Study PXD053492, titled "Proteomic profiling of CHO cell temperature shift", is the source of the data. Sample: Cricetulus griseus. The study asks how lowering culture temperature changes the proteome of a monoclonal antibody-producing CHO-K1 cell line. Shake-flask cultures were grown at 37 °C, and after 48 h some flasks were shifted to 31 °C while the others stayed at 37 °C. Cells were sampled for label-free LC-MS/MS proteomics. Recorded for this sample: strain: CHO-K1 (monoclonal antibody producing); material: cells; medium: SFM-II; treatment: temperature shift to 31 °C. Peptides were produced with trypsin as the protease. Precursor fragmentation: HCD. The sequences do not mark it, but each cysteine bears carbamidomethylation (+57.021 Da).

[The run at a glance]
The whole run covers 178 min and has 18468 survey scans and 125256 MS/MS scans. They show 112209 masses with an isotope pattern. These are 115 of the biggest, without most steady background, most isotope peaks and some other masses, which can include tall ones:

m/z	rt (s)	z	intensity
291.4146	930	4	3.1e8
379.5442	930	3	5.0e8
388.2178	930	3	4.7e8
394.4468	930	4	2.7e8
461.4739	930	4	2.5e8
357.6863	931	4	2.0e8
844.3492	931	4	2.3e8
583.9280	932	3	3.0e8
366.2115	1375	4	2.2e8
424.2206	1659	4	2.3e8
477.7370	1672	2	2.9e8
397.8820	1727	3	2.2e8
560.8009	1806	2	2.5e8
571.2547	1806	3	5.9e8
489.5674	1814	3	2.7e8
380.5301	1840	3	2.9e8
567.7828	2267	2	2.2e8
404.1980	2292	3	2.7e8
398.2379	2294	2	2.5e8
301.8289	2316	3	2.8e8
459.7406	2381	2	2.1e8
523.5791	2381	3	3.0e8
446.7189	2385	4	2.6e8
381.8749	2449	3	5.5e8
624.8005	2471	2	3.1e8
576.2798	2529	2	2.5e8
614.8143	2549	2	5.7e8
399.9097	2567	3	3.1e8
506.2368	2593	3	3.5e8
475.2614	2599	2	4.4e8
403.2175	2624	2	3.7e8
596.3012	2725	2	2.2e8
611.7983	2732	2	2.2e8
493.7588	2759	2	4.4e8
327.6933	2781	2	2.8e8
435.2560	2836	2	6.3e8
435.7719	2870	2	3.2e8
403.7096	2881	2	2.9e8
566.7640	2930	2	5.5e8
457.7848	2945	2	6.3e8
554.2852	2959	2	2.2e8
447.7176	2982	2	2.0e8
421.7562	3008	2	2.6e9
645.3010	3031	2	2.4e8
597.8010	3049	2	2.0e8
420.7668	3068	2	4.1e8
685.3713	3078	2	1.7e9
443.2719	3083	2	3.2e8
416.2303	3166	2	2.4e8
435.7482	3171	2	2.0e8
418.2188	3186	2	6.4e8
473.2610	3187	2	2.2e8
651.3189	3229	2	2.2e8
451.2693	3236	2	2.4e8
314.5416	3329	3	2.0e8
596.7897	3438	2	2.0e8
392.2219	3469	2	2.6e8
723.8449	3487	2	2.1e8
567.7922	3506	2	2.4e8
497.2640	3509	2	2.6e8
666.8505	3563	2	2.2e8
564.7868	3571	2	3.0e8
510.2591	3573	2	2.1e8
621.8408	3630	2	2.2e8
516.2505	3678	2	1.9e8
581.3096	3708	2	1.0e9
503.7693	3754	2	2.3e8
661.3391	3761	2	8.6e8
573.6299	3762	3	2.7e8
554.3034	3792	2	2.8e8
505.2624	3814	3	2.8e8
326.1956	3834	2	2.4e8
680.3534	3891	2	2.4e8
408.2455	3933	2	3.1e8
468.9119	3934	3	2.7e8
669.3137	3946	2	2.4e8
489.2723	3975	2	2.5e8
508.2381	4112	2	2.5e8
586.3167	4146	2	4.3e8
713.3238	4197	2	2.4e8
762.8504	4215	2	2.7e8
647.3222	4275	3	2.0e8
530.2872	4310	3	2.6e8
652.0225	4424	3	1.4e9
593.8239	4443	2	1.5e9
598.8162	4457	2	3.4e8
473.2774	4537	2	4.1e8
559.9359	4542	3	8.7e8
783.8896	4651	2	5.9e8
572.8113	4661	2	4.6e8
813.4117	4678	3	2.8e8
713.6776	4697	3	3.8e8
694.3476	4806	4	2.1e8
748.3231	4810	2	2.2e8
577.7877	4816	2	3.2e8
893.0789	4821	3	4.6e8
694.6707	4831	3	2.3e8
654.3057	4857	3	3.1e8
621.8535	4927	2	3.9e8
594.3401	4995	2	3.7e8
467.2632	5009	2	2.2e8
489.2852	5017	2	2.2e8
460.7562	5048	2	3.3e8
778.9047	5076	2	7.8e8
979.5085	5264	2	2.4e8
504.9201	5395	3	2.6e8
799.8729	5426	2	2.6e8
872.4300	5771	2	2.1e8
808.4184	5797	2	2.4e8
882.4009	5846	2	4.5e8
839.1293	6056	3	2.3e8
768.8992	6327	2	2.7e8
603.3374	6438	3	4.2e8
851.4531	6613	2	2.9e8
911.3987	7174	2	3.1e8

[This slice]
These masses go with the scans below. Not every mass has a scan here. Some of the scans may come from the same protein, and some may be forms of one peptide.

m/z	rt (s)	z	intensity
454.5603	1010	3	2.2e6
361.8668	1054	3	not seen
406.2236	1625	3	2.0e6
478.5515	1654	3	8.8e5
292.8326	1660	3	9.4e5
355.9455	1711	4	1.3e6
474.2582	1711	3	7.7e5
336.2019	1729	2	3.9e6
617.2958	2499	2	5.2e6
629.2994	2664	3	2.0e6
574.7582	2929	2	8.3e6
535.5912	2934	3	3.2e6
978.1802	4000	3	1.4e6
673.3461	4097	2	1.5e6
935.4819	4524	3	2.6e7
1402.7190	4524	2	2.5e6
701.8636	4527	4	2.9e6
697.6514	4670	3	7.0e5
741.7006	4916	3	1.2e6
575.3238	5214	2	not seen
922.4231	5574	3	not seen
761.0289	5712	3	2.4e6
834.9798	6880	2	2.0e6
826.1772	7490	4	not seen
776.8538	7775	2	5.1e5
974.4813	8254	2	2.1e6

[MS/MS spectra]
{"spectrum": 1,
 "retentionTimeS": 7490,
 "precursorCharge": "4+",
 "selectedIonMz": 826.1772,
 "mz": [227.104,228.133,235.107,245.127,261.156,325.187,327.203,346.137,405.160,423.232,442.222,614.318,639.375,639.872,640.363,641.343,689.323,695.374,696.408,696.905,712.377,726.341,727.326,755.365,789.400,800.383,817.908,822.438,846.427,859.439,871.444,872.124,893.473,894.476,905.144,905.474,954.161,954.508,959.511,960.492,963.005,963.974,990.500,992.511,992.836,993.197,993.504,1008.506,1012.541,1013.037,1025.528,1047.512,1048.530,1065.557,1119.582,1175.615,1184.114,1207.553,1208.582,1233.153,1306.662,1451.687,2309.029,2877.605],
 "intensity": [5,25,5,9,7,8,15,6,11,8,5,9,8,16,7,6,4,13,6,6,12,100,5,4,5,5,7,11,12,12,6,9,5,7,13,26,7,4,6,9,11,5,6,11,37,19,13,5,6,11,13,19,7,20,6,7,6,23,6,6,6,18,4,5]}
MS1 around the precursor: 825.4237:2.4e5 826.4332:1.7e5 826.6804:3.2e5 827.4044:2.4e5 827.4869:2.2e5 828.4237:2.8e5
First choice: NLVDFTFVENVVHGHILAAEHLSQDAALGGK
Reliability: highly likely
From: Sterol-4-alpha-carboxylate 3-dehydrogenase, decarboxylating (Nsdhl, A0A8C2M9Y1)
Assigned peaks: 261.156 [y3]; 846.427 [y9]; 959.511 [y10]; 894.476 [y18^2]; 963.005 [y19^2]; 1012.541 [y20^2]; 789.400 [y23^3]; 1233.153 [y24^2]; 822.438 [y24^3]; 1306.662 [y25^2]; 871.444 [y25^3]; 905.144 [y26^3]; 954.161 [y27^3]; 992.511 [y28^3]; 1025.528 [y29^3]; 228.133 [b2]; 327.203 [b3]; 442.222 [b4]; 614.318 [y7-NH3]; 1208.582 [y12-NH3]; 954.508 [y19-NH3^2]; 1047.512 [b9-H2O]; 905.474 [y26^3 isotope]; 1013.037 [y20^2 isotope]
Further peaks fit a co-eluting peptide: TVPFCSTFAAFFTR (2+), giving 423.232 [y3]; 641.343 [y5]; 712.377 [y6]; 960.492 [y8]; 1207.553 [y10]; 1451.687 [y12]

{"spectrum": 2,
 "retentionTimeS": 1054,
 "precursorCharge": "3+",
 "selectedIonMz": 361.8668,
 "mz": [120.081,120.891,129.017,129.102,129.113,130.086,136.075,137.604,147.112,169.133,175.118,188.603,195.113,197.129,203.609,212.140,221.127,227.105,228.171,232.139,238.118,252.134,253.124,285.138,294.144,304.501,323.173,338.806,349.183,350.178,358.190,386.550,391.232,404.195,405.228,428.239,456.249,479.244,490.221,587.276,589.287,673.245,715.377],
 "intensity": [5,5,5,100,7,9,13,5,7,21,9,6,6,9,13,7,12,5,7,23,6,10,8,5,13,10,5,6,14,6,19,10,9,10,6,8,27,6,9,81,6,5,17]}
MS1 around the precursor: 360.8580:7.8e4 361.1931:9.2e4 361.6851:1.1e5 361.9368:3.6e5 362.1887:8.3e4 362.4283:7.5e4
First choice: KKQPASPDGR
Reliability: about even
From: Arginine-glutamic acid dipeptide repeats protein (Rere, A0A9J7JUB1), if the peptide is right
Assigned peaks: 175.118 [y1]; 232.139 [y2]; 350.178 [y7^2]; 129.102 [b2^2]; 129.113 [R immonium]

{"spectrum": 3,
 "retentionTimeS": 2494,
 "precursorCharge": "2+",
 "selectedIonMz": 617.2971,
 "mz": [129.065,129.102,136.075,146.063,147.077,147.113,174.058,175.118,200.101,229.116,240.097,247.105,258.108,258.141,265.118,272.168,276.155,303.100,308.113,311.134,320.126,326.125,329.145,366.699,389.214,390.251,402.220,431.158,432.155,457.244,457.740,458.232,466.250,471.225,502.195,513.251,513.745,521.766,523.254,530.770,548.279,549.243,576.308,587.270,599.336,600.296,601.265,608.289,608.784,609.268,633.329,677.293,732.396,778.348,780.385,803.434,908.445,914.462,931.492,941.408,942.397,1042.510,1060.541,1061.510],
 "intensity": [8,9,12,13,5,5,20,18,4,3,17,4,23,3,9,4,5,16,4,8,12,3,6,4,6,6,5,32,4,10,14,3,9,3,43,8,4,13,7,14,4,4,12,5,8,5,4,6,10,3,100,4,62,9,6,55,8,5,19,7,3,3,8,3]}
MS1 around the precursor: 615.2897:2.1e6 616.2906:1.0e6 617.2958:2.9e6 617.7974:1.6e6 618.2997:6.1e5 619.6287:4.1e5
First choice: (ac)-MEQAVGGESKR
Reliability: almost certain
From: Sterol-4-alpha-carboxylate 3-dehydrogenase, decarboxylating (Nsdhl, A0A8C2M9Y1)
Assigned peaks: 175.118 [y1]; 576.308 [y5]; 633.329 [y6]; 732.396 [y7]; 366.699 [y7^2]; 803.434 [y8]; 402.220 [y8^2]; 931.492 [y9]; 466.250 [y9^2]; 1060.541 [y10]; 530.770 [y10^2]; 174.058 [b1]; 303.100 [b2]; 431.158 [b3]; 502.195 [b4]; 601.265 [b5]; 914.462 [y9-NH3]; 457.244 [y9-H2O^2]; 457.740 [y9-NH3^2]; 521.766 [y10-H2O^2]; 146.063 [a1]; 608.289 [prec-H2O^2]; 608.784 [prec-NH3^2]; 200.101 [int QA]; 240.097 [int EQ-H2O]; 258.108 [int EQ]; 311.134 [int EQA-H2O]; 329.145 [int EQA]

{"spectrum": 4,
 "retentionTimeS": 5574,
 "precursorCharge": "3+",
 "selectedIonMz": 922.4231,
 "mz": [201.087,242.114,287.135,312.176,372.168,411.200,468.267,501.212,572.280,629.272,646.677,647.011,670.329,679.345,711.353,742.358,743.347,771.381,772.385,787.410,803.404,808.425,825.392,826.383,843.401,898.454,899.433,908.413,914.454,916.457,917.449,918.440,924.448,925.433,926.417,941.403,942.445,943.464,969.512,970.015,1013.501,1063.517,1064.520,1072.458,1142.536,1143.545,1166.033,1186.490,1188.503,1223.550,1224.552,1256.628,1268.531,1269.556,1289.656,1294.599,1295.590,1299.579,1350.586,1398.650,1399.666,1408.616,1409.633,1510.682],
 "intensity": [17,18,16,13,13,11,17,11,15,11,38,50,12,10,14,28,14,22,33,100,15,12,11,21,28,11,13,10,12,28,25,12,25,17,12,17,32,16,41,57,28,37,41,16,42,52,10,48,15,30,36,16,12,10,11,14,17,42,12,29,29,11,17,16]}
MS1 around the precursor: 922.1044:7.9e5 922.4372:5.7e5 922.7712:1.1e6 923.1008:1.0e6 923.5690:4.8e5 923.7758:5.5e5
First choice: GPSYEDLYTQNVVINMDDQDGVHR
Reliability: highly likely
From: General transcription factor IIE subunit 1 (H671_4g12841, A0A061I3D1)
Assigned peaks: 312.176 [y2]; 468.267 [y4]; 711.353 [y6]; 826.383 [y7]; 941.403 [y8]; 1072.458 [y9]; 1186.490 [y10]; 1299.579 [y11]; 1398.650 [y12]; 242.114 [b3]; 1268.531 [b11]; 1350.586 [b12-NH3]
Further peaks fit a co-eluting peptide: AYHEQLTVAEITNACFEPANQMVK (3+), giving 372.168 [b3]; 501.212 [b4]; 629.272 [b5]; 787.410 [y7]; 843.401 [b7]; 916.457 [y8]; 1013.501 [b9]; 1063.517 [y9]; 1223.550 [y10]; 1294.599 [y11]

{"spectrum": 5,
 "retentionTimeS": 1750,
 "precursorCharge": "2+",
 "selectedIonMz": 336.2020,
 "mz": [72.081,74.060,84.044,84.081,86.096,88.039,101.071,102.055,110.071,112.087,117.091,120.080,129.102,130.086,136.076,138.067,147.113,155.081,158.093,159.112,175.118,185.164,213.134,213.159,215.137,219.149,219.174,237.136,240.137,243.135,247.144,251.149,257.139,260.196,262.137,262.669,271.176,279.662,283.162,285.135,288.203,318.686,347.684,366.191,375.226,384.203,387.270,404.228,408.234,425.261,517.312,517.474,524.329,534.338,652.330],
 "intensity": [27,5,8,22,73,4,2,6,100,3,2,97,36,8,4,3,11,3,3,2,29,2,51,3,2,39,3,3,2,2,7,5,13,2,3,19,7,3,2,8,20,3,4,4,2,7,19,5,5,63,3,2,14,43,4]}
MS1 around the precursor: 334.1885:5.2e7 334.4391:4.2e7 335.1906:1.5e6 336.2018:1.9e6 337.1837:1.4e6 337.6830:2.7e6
First choice: unassigned

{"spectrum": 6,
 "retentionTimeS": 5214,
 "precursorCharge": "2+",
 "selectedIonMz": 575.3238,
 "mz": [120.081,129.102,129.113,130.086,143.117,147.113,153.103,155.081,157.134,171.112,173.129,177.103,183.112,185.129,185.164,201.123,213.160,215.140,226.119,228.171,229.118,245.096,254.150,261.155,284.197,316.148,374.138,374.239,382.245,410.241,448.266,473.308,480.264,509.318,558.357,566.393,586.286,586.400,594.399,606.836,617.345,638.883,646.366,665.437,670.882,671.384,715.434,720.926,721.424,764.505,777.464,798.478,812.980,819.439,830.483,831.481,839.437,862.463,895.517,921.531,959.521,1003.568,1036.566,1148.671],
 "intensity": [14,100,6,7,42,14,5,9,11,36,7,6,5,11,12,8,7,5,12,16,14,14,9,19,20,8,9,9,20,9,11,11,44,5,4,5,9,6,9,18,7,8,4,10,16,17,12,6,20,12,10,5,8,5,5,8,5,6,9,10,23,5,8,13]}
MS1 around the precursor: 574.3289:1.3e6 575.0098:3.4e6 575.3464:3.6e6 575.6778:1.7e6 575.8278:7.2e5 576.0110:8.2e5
First choice: LDSIYQVLAK
Reliability: highly likely
From: E3 ubiquitin/ISG15 ligase TRIM25 (Trim25, A0A8C2M594)
Assigned peaks: 147.113 [y1]; 558.357 [y5]; 721.424 [y6]; 921.531 [y8]; 1036.566 [y9]; 229.118 [b2]; 316.148 [b3]; 819.439 [b7]; 129.102 [y1-H2O]; 130.086 [y1-NH3]; 201.123 [a2]
Further peaks fit a co-eluting peptide: VAIVKPGVPM(ox)EIVLNK (3+), giving 171.112 [b2]; 261.155 [y2]; 284.197 [b3]; 374.239 [y3]; 473.308 [y4]; 665.437 [b7]; 715.434 [y6]; 764.505 [b8]; 959.521 [y8]

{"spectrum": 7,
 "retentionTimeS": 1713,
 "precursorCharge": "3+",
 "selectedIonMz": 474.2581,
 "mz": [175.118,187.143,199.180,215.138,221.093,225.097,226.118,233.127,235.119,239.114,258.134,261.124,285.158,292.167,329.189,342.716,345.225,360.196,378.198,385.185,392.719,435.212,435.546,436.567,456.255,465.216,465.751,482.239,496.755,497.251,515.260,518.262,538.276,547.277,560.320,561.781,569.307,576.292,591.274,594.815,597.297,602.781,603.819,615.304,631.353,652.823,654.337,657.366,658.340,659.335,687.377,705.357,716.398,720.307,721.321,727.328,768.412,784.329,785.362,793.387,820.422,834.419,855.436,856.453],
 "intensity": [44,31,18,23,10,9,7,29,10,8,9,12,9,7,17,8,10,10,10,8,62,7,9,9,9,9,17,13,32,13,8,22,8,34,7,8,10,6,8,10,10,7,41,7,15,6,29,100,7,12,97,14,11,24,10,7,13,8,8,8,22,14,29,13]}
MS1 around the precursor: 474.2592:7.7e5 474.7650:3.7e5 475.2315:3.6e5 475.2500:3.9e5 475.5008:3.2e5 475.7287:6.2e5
First choice: LTLTHSHINGATR
Reliability: almost certain
From: E3 ubiquitin/ISG15 ligase TRIM25 (Trim25, A0A8C2M594)
Assigned peaks: 175.118 [y1]; 518.262 [y5]; 631.353 [y6]; 768.412 [y7]; 855.436 [y8]; 496.755 [y9^2]; 547.277 [y10^2]; 603.819 [y11^2]; 654.337 [y12^2]; 436.567 [y12^3]; 215.138 [b2]; 329.189 [y3-H2O]; 538.276 [y10-H2O^2]; 594.815 [y11-H2O^2]; 187.143 [a2]

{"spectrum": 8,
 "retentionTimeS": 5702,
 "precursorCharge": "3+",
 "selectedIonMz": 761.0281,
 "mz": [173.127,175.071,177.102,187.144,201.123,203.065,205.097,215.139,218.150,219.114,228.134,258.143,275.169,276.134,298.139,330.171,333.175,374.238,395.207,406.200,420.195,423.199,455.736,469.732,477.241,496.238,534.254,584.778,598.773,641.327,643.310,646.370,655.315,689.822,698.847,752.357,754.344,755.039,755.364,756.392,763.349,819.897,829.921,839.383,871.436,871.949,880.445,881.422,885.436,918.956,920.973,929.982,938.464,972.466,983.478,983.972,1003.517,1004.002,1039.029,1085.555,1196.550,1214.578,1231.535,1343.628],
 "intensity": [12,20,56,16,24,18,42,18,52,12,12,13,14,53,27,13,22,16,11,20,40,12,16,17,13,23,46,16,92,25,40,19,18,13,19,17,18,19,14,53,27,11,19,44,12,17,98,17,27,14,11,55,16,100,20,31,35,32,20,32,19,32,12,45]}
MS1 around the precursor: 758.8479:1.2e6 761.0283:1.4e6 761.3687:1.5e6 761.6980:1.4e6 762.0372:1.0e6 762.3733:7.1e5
First choice: DSIEKEHVEEISELFYDAK
Reliability: almost certain
From: RuvB-like helicase (Ruvbl1, G3HIC5)
Assigned peaks: 218.150 [y2]; 333.175 [y3]; 496.238 [y4]; 643.310 [y5]; 756.392 [y6]; 885.436 [y7]; 972.466 [y8]; 1085.555 [y9]; 1214.578 [y10]; 1343.628 [y11]; 918.956 [y15^2]; 983.478 [y16^2]; 203.065 [b2]; 839.383 [b7]; 420.195 [b7^2]; 938.464 [b8]; 469.732 [b8^2]; 534.254 [b9^2]; 1196.550 [b10]; 598.773 [b10^2]; 655.315 [b11^2]; 698.847 [b12^2]; 763.349 [b13^2]; 819.897 [b14^2]; 201.123 [y2-NH3]; 298.139 [b3-H2O]; 689.822 [b12-H2O^2]; 754.344 [b13-H2O^2]; 175.071 [a2]; 755.039 [prec-H2O^3]; 755.364 [prec-NH3^3]; 258.143 [int EK]; 395.207 [int KEH]; 983.972 [y16^2 isotope]

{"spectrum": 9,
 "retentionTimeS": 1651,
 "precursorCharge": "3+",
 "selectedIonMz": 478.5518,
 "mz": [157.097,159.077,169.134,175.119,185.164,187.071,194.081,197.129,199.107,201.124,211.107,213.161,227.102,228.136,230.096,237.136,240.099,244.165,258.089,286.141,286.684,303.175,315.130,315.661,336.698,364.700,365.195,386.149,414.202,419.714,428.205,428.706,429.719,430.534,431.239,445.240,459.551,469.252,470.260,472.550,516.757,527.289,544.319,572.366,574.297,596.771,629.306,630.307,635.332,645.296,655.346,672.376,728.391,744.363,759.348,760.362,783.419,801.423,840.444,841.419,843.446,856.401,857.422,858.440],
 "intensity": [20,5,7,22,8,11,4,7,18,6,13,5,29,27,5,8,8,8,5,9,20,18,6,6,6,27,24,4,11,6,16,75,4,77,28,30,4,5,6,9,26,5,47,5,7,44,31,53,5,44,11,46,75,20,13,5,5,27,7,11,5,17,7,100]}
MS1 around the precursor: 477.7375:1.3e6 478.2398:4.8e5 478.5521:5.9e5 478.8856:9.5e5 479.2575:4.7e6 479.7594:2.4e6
First choice: GSPCSEEDGALRR
Reliability: highly likely
From: Fanconi anemia group I protein isoform X1 (Fanci, A0A8C2MN62)
Assigned peaks: 175.119 [y1]; 572.366 [y5]; 286.684 [y5^2]; 516.757 [y9^2]; 596.771 [y10^2]; 645.296 [y11^2]; 430.534 [y11^3]; 472.550 [prec-H2O^3]
Further peaks fit a co-eluting peptide: VGEQLQQR (2+), giving 157.097 [b2]; 286.141 [b3]; 303.175 [y2]; 431.239 [y3]; 544.319 [y4]; 672.376 [y5]; 801.423 [y6]; 858.440 [y7]

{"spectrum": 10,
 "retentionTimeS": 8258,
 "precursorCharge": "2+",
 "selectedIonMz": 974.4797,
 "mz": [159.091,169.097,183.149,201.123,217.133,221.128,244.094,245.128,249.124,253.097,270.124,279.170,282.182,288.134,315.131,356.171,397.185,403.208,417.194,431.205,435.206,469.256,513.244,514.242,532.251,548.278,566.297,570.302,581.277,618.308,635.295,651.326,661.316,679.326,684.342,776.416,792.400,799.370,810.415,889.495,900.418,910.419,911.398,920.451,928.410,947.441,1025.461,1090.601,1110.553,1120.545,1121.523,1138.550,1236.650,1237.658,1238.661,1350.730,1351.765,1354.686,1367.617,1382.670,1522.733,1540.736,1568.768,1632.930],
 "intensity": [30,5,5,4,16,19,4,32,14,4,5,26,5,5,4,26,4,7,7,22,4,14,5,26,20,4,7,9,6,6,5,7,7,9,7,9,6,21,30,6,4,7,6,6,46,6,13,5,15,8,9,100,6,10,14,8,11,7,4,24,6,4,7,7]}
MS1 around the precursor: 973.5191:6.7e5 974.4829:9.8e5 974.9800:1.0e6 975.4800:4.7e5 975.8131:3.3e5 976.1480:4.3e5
First choice: AFHITNDEPIPFWTFL
Reliability: almost certain
From: Sterol-4-alpha-carboxylate 3-dehydrogenase, decarboxylating (Nsdhl, A0A8C2M9Y1)
Assigned peaks: 279.170 [y2]; 566.297 [y4]; 810.415 [y6]; 356.171 [b3]; 469.256 [b4]; 570.302 [b5]; 684.342 [b6]; 799.370 [b7]; 928.410 [b8]; 1025.461 [b9]; 513.244 [b9^2]; 1138.550 [b10]; 618.308 [b11^2]; 1382.670 [b12]; 1568.768 [b13]; 548.278 [y4-H2O]; 792.400 [y6-H2O]; 911.398 [b8-NH3]; 1120.545 [b10-H2O]; 1121.523 [b10-NH3]; 900.418 [b15-NH3^2]; 1110.553 [a10]; 217.133 [int PF-CO]; 221.128 [int TF-CO]; 245.128 [int PF]; 249.124 [int TF]; 270.124 [int WT-H2O]; 288.134 [int WT]; 431.205 [int PFW]; 532.251 [int PFWT]; 679.326 [int PFWTF]; 159.091 [W immonium]

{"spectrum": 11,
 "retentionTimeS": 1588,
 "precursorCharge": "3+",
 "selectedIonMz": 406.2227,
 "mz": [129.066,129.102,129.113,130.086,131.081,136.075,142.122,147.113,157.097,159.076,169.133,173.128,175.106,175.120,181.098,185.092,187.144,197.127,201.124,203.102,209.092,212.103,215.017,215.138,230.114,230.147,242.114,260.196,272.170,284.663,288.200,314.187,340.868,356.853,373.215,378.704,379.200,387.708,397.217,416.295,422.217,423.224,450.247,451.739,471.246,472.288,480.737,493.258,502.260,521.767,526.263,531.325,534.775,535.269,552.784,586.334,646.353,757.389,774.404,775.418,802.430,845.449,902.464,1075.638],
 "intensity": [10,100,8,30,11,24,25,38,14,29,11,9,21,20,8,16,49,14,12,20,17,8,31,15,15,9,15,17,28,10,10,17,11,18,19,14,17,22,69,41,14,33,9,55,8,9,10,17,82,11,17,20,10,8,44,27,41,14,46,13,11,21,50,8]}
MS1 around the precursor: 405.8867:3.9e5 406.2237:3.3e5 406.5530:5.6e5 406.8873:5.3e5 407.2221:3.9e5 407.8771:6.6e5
First choice: no reliable match

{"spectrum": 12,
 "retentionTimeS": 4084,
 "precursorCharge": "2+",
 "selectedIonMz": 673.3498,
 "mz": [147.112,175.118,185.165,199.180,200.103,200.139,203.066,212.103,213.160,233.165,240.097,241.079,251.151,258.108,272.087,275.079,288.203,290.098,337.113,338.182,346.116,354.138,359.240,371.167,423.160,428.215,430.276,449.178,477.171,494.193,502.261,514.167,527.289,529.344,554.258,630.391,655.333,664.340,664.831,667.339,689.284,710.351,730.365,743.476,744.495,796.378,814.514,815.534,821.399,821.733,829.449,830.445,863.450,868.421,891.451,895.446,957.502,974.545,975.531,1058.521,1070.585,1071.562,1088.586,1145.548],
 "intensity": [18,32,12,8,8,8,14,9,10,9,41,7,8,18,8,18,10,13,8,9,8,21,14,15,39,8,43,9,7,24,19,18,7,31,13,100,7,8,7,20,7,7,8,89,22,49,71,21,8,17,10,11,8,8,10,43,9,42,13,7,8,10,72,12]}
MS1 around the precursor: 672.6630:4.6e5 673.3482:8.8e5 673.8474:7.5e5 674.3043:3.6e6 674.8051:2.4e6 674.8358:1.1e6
First choice: EQNCALTVAALR
Reliability: almost certain
From: ubiquitinyl hydrolase 1 (Otud6b, A0A9J7JUP7)
Assigned peaks: 175.118 [y1]; 288.203 [y2]; 359.240 [y3]; 430.276 [y4]; 529.344 [y5]; 630.391 [y6]; 743.476 [y7]; 814.514 [y8]; 974.545 [y9]; 1088.586 [y10]; 258.108 [b2]; 1070.585 [y10-H2O]; 1071.562 [y10-NH3]; 240.097 [b2-H2O]; 241.079 [b2-NH3]; 354.138 [b3-H2O]; 514.167 [b4-H2O]; 664.340 [prec-H2O^2]; 664.831 [prec-NH3^2]; 275.079 [int NC]; 346.116 [int NCA]
Further peaks fit a co-eluting peptide: SDSYVELSEYR (2+), giving 203.066 [b2]; 290.098 [b3]; 338.182 [y2]; 554.258 [y4]; 667.339 [y5]; 796.378 [y6]; 895.446 [y7]; 1058.521 [y8]; 1145.548 [y9]

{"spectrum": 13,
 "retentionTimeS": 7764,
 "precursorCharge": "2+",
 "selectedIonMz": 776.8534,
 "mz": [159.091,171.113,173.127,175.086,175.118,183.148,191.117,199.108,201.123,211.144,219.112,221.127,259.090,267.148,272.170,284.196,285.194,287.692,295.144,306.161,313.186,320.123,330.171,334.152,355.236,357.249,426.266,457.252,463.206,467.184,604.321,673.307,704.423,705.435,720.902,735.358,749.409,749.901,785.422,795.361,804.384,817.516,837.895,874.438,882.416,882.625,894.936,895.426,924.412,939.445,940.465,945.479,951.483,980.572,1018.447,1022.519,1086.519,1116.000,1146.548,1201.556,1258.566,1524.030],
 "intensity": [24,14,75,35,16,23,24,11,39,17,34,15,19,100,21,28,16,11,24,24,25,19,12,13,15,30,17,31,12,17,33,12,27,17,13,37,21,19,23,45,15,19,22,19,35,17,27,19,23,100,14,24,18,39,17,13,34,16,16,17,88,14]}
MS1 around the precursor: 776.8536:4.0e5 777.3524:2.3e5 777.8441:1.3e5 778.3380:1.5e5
First choice: FFGDFGFMFGGAPR
Reliability: almost certain
From: DnaJ homolog subfamily B member 11 (I79_016100, G3HYG7)
Assigned peaks: 175.118 [y1]; 272.170 [y2]; 457.252 [y5]; 604.321 [y6]; 735.358 [y7]; 882.416 [y8]; 939.445 [y9]; 1086.519 [y10]; 1201.556 [y11]; 1258.566 [y12]; 295.144 [b2]; 467.184 [b4]; 334.152 [b3-H2O]; 267.148 [a2]; 320.123 [int FGD]

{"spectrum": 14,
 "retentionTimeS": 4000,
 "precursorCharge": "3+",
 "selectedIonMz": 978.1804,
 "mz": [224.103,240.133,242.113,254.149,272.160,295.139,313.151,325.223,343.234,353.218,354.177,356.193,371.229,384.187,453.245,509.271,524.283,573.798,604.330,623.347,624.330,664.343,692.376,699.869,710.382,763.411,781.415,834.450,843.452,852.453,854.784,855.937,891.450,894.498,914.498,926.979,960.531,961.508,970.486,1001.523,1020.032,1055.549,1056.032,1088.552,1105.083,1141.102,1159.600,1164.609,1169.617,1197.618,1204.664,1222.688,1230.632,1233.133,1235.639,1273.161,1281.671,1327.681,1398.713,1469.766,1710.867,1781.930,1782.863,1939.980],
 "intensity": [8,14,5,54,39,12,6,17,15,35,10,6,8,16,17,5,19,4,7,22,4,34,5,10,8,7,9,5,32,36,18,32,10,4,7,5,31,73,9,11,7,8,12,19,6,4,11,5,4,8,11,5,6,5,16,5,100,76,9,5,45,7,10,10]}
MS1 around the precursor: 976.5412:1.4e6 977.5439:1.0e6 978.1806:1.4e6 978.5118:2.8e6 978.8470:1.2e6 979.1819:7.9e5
First choice: LASVPAGGAVAVSAAPGSAAPAASSAPAAAEEKK
Reliability: almost certain
From: Large ribosomal subunit protein P2 (Rplp2, G3I3H2)
Assigned peaks: 604.330 [y5]; 843.452 [y8]; 914.498 [y9]; 1001.523 [y10]; 1088.552 [y11]; 1159.600 [y12]; 1230.632 [y13]; 1327.681 [y14]; 664.343 [y14^2]; 1398.713 [y15]; 699.869 [y15^2]; 1469.766 [y16]; 1710.867 [y19]; 855.937 [y19^2]; 1781.930 [y20]; 891.450 [y20^2]; 926.979 [y21^2]; 1939.980 [y22]; 970.486 [y22^2]; 1020.032 [y23^2]; 1055.549 [y24^2]; 1105.083 [y25^2]; 1197.618 [y28^2]; 1233.133 [y29^2]; 1281.671 [y30^2]; 272.160 [b3]; 371.229 [b4]; 894.498 [b11]; 1222.688 [b15]; 1273.161 [y30-NH3^2]; 254.149 [b3-H2O]; 353.218 [b4-H2O]; 1204.664 [b15-H2O]; 343.234 [a4]; 224.103 [int PGS-H2O]; 240.133 [int AAP]; 242.113 [int PGS]; 313.151 [int APGS]; 354.177 [int PAGGA]; 384.187 [int PGSAA]; 453.245 [int PAGGAV]

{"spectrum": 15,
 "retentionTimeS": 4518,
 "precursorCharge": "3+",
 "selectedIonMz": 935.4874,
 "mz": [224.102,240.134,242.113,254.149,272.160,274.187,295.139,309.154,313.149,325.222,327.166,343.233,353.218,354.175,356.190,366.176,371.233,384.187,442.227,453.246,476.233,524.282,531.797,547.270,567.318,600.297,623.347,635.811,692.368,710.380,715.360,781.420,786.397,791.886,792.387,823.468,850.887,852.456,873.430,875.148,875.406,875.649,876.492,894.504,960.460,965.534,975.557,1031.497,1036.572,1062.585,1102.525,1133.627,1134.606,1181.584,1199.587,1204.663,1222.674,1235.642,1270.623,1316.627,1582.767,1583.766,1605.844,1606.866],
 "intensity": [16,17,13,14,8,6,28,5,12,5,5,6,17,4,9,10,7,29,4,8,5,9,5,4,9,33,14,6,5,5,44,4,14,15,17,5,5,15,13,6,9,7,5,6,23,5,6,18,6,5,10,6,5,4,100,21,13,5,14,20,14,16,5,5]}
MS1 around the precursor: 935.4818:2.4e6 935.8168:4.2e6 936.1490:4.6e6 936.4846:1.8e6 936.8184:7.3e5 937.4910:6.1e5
Relative to scan 14, this peptide measures about 128.08 Da lighter. Recurring here: that scan's b3, b11 and b15. Shifted by that mass, divided by the ion's charge: scan 14's y8 to 715.360 (y7 here), y10 to 873.430 (y9 here), y11 to 960.460 (y10 here), y14 to 1199.587 (y13 here), y14^2 to 600.297 (y13^2 here).
First choice: LASVPAGGAVAVSAAPGSAAPAASSAPAAAEEK
Reliability: highly likely
From: Large ribosomal subunit protein P2 (Rplp2, G3I3H2)
Assigned peaks: 476.233 [y4]; 547.270 [y5]; 715.360 [y7]; 786.397 [y8]; 873.430 [y9]; 960.460 [y10]; 1031.497 [y11]; 1102.525 [y12]; 1199.587 [y13]; 600.297 [y13^2]; 1270.623 [y14]; 635.811 [y14^2]; 1582.767 [y18]; 791.886 [y18^2]; 272.160 [b3]; 823.468 [b10]; 894.504 [b11]; 1222.674 [b15]; 1605.844 [b20]; 1181.584 [y13-H2O]; 254.149 [b3-H2O]; 353.218 [b4-H2O]; 876.492 [b11-H2O]; 975.557 [b12-H2O]; 1062.585 [b13-H2O]; 1133.627 [b14-H2O]; 1204.663 [b15-H2O]; 224.102 [int PGS-H2O]; 240.134 [int AAP]; 242.113 [int PGS]; 313.149 [int APGS]; 327.166 [int SAAP]; 354.175 [int PAGGA]; 384.187 [int PGSAA]; 453.246 [int PAGGAV]; 792.387 [y18^2 isotope]; 1583.766 [y18 isotope]

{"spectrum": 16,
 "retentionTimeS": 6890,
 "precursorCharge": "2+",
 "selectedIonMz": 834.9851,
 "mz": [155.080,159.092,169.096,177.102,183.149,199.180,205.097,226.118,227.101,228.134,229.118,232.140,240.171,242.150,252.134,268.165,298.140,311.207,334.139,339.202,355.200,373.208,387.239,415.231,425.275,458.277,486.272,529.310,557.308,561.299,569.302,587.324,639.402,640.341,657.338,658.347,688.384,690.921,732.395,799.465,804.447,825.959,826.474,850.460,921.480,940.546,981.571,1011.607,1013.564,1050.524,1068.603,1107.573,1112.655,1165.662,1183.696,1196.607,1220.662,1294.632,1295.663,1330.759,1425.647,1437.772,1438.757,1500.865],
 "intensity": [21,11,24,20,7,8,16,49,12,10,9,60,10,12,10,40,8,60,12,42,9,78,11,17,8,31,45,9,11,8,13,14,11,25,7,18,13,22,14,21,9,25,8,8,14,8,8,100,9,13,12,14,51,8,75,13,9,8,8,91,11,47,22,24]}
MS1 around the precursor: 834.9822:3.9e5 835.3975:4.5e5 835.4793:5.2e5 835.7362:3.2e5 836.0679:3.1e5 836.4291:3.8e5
First choice: unidentified

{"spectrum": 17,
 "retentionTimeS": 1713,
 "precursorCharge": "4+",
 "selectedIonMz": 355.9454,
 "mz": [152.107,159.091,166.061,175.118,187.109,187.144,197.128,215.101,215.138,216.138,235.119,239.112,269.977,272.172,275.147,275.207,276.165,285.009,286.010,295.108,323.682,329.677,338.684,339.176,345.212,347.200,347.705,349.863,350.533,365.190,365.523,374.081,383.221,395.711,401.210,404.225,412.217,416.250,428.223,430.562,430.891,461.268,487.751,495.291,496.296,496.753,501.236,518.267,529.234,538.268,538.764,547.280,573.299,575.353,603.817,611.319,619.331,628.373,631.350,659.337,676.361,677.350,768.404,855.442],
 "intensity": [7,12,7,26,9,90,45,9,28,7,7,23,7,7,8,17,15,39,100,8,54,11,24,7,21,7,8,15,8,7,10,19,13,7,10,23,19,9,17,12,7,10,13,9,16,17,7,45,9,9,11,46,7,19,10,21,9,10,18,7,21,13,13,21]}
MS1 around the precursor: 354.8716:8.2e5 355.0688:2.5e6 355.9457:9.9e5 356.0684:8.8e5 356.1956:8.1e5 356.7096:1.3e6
The same neutral mass as scan 7, at another charge and at about the same time. The peaks in common include that scan's y1, y5, y6, y7, y8, y9^2, y10^2 and y11^2.
First choice: LTLTHSHINGATR
Reliability: almost certain
From: E3 ubiquitin/ISG15 ligase TRIM25 (Trim25, A0A8C2M594)
Assigned peaks: 175.118 [y1]; 276.165 [y2]; 347.200 [y3]; 404.225 [y4]; 518.267 [y5]; 631.350 [y6]; 768.404 [y7]; 855.442 [y8]; 428.223 [y8^2]; 496.753 [y9^2]; 547.280 [y10^2]; 365.190 [y10^3]; 603.817 [y11^2]; 215.138 [b2]; 395.711 [b7^2]; 573.299 [b11^2]; 501.236 [y5-NH3]; 487.751 [y9-H2O^2]; 538.268 [y10-H2O^2]; 538.764 [y10-NH3^2]; 197.128 [b2-H2O]; 187.144 [a2]; 239.112 [int TH]

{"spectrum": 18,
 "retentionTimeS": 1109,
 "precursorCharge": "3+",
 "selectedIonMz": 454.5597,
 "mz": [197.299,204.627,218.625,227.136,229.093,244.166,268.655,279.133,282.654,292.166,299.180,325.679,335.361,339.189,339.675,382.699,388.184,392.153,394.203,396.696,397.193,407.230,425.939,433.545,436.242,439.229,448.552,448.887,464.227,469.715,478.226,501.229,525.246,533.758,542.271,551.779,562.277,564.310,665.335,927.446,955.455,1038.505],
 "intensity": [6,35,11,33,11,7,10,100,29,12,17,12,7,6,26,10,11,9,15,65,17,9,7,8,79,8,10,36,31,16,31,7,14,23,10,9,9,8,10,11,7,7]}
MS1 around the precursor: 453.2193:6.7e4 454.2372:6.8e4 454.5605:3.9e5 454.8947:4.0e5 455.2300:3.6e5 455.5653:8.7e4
First choice: not identified

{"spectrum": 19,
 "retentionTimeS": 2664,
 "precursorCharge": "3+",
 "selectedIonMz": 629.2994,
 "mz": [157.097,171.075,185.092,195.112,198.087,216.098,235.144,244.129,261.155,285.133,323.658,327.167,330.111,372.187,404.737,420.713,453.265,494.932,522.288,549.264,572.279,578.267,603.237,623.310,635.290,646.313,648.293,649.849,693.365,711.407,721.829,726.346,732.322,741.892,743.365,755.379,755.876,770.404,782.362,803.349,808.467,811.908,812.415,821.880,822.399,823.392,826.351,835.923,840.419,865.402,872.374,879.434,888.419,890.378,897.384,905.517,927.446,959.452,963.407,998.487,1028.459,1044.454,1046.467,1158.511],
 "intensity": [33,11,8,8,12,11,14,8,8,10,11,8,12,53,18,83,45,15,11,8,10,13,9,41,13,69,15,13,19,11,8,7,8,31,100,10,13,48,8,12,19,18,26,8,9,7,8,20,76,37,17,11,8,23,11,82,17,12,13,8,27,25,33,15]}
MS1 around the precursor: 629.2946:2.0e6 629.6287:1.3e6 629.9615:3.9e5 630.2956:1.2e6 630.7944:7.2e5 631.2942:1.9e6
First choice: GVSTVFHCASPPPSSNNK
Reliability: almost certain
From: Sterol-4-alpha-carboxylate 3-dehydrogenase, decarboxylating (Nsdhl, A0A8C2M9Y1)
Assigned peaks: 261.155 [y2]; 549.264 [y5]; 646.313 [y6]; 323.658 [y6^2]; 743.365 [y7]; 372.187 [y7^2]; 840.419 [y8]; 420.713 [y8^2]; 927.446 [y9]; 998.487 [y10]; 1158.511 [y11]; 648.293 [y12^2]; 721.829 [y13^2]; 821.880 [y15^2]; 865.402 [y16^2]; 157.097 [b2]; 244.129 [b3]; 959.452 [b9]; 1046.467 [b10]; 726.346 [y7-NH3]; 822.399 [y8-H2O]; 823.392 [y8-NH3]; 327.167 [b4-H2O]; 1028.459 [b10-H2O]; 185.092 [int SP]; 195.112 [int PP]; 285.133 [int FH]

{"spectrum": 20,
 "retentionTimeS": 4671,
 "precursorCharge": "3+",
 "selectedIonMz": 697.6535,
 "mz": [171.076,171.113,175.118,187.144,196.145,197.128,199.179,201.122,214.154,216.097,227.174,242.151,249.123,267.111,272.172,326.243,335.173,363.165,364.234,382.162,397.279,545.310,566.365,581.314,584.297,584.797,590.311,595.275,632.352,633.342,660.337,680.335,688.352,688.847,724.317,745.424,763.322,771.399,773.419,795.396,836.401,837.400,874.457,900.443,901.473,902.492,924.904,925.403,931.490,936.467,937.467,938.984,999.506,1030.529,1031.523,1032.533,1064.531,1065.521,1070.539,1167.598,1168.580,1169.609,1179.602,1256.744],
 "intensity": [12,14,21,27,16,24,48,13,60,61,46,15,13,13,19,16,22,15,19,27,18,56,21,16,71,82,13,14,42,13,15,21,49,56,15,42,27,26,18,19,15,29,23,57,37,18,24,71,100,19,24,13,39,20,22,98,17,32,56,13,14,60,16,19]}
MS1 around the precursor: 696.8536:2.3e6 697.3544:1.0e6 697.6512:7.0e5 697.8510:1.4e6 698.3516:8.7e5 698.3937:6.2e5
First choice: QIPSDGHCMYGALEDQLR via the M+1 peak
Reliability: more likely than not
Other contenders: LQPCSRSSERTGCHYPR - less likely
More than one sequence is compatible with the scan.
From: ubiquitinyl hydrolase 1 (Otud6b, A0A9J7JUP7), if the peptide is right
Assigned peaks under the best match: 175.118 [y1]; 660.337 [y5]; 773.419 [y6]; 901.473 [y8]; 1064.531 [y9]; 924.904 [y16^2]; 242.151 [b2]; 214.154 [a2]; 925.403 [y16^2 isotope]

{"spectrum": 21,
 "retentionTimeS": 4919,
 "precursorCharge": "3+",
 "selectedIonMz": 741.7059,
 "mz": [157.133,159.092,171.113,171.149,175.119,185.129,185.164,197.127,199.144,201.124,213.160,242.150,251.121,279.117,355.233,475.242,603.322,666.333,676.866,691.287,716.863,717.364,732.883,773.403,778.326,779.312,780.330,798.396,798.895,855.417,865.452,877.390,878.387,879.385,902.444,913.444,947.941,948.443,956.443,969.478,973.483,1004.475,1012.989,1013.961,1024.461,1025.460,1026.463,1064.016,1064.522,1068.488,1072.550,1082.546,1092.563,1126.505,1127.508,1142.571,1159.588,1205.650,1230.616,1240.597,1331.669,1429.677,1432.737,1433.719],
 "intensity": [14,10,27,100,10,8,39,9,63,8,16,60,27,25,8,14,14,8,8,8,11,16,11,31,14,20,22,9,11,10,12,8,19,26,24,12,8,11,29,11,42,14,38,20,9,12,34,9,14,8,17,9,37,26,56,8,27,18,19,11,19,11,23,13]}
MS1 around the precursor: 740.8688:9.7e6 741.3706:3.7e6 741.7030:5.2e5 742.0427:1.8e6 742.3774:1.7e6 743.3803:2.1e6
First choice: VVLSDNYTTASVAEGLQHYR
Reliability: almost certain
From: E3 ubiquitin/ISG15 ligase TRIM25 (Trim25, A0A8C2M594)
Assigned peaks: 175.119 [y1]; 475.242 [y3]; 773.403 [y6]; 902.444 [y7]; 973.483 [y8]; 1072.550 [y9]; 1159.588 [y10]; 1230.616 [y11]; 1331.669 [y12]; 666.333 [y12^2]; 1432.737 [y13]; 716.863 [y13^2]; 798.396 [y14^2]; 855.417 [y15^2]; 956.443 [y17^2]; 1012.989 [y18^2]; 199.144 [b2]; 1064.522 [b10]; 1142.571 [y10-NH3]; 947.941 [y17-NH3^2]; 1004.475 [y18-NH3^2]; 171.149 [a2]; 185.164 [int VL-CO]; 201.124 [int LS]; 213.160 [int VL]; 717.364 [y13^2 isotope]; 798.895 [y14^2 isotope]; 948.443 [y17-NH3^2 isotope]
Further peaks fit a co-eluting peptide: GLAITFVSDENDAK (2+), giving 171.113 [b2]; 242.150 [b3]; 355.233 [b4]; 691.287 [y6]; 778.326 [y7]; 877.390 [y8]; 1024.461 [y9]

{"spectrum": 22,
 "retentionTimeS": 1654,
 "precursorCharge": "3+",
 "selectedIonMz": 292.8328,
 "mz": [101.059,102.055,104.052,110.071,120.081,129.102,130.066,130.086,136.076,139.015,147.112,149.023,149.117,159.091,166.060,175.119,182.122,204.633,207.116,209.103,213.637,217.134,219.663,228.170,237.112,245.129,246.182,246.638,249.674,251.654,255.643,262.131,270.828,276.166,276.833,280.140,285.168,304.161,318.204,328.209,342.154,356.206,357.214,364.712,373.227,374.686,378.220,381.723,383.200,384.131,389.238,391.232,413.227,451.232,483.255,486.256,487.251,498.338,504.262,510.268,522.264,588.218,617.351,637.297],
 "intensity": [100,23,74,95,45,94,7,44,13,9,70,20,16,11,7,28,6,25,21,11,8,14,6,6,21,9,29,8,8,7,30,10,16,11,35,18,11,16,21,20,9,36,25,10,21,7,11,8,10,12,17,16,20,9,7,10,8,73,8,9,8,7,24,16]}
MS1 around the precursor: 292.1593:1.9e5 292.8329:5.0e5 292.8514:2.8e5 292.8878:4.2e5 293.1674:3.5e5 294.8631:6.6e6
First choice: MKIEEVK
Reliability: highly likely
From: RuvB-like helicase (Ruvbl1, G3HIC5)
Assigned peaks: 147.112 [y1]; 246.182 [y2]; 504.262 [y4]; 617.351 [y5]; 373.227 [b3]; 129.102 [y1-H2O]; 130.086 [y1-NH3]; 228.170 [y2-H2O]; 357.214 [y3-H2O]; 486.256 [y4-H2O]; 364.712 [y6-NH3^2]; 102.055 [E immonium]; 104.052 [M immonium]

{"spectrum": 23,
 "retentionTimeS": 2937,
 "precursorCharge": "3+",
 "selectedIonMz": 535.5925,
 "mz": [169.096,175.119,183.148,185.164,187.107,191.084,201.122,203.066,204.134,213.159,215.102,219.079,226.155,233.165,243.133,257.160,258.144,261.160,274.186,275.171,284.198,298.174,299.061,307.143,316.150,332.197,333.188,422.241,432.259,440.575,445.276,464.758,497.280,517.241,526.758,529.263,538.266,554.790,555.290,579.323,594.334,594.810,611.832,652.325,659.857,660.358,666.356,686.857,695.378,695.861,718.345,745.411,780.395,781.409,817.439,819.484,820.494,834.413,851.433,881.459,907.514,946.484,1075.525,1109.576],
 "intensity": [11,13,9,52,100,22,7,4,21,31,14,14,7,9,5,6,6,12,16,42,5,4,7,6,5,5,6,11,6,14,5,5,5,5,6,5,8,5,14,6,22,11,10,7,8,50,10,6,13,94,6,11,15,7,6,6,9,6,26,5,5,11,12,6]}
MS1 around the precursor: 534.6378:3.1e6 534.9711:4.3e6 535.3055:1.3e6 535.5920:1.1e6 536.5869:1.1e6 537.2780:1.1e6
First choice: DVSDIEEEKDGIQK
Reliability: almost certain
From: Hexokinase-2 (Hk2, A0A8C2QCS1)
Assigned peaks: 275.171 [y2]; 445.276 [y4]; 817.439 [y7]; 946.484 [y8]; 1075.525 [y9]; 538.266 [y9^2]; 594.810 [y10^2]; 652.325 [y11^2]; 215.102 [b2]; 257.160 [y2-H2O]; 258.144 [y2-NH3]; 529.263 [y9-H2O^2]; 187.107 [a2]; 316.150 [int SDI]
Further peaks fit a co-eluting peptide: IVAPISDSPKPPPQR (3+), giving 175.119 [y1]; 213.159 [b2]; 284.198 [b3]; 497.280 [y4]; 594.334 [y5]; 819.484 [y7]

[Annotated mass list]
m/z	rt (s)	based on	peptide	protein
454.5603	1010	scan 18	unlabelled	-
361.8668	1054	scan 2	KKQPASPDGR (only a guess)	Rere, if the peptide is right
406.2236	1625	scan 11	unlabelled	-
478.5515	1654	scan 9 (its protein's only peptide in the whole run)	GSPCSEEDGALRR	Fanci (rests on one peptide)
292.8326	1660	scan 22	MKIEEVK	Ruvbl1
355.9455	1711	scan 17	LTLTHSHINGATR	Trim25
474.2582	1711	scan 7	LTLTHSHINGATR	Trim25
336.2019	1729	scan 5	unlabelled	-
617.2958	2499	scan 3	(ac)-MEQAVGGESKR	Nsdhl
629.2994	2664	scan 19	GVSTVFHCASPPPSSNNK	Nsdhl
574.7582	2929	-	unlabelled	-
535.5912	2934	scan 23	DVSDIEEEKDGIQK	Hk2
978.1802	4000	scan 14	LASVPAGGAVAVSAAPGSAAPAASSAPAAAEEKK	Rplp2
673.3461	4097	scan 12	EQNCALTVAALR	Otud6b
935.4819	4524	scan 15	LASVPAGGAVAVSAAPGSAAPAASSAPAAAEEK	Rplp2
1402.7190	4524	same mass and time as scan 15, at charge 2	LASVPAGGAVAVSAAPGSAAPAASSAPAAAEEK	Rplp2
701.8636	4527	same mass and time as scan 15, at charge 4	LASVPAGGAVAVSAAPGSAAPAASSAPAAAEEK	Rplp2
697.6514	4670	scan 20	QIPSDGHCMYGALEDQLR via the M+1 peak (uncertain)	Otud6b, if the peptide is right
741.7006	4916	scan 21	VVLSDNYTTASVAEGLQHYR	Trim25
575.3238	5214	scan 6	LDSIYQVLAK	Trim25
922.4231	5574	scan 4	GPSYEDLYTQNVVINMDDQDGVHR	General transcription factor IIE subunit 1 (A0A061I3D1)
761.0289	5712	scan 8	DSIEKEHVEEISELFYDAK	Ruvbl1
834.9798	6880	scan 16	unlabelled	-
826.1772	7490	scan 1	NLVDFTFVENVVHGHILAAEHLSQDAALGGK	Nsdhl
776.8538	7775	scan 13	FFGDFGFMFGGAPR	DnaJ homolog subfamily B member 11 (G3HYG7)
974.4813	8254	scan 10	AFHITNDEPIPFWTFL	Nsdhl

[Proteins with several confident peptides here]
- Scans 1, 3, 10 and 19: 4 peptides of Sterol-4-alpha-carboxylate 3-dehydrogenase, decarboxylating (Nsdhl, A0A8C2M9Y1). These scans cover residues 1-11, 82-99 and 218-264 of its 358 residues.
- Scans 6, 7, 17 and 21: 3 peptides of E3 ubiquitin/ISG15 ligase TRIM25 (Trim25, A0A8C2M594). These scans cover residues 202-214, 270-279 and 474-493 of its 635 residues.
- Scans 8 and 22: 2 peptides of RuvB-like helicase (Ruvbl1, G3HIC5). These scans cover residues 1-7 and 423-441 of its 456 residues.
- Scans 14 and 15: 2 peptides of Large ribosomal subunit protein P2 (Rplp2, G3I3H2). These scans cover residues 62-95 of its 115 residues.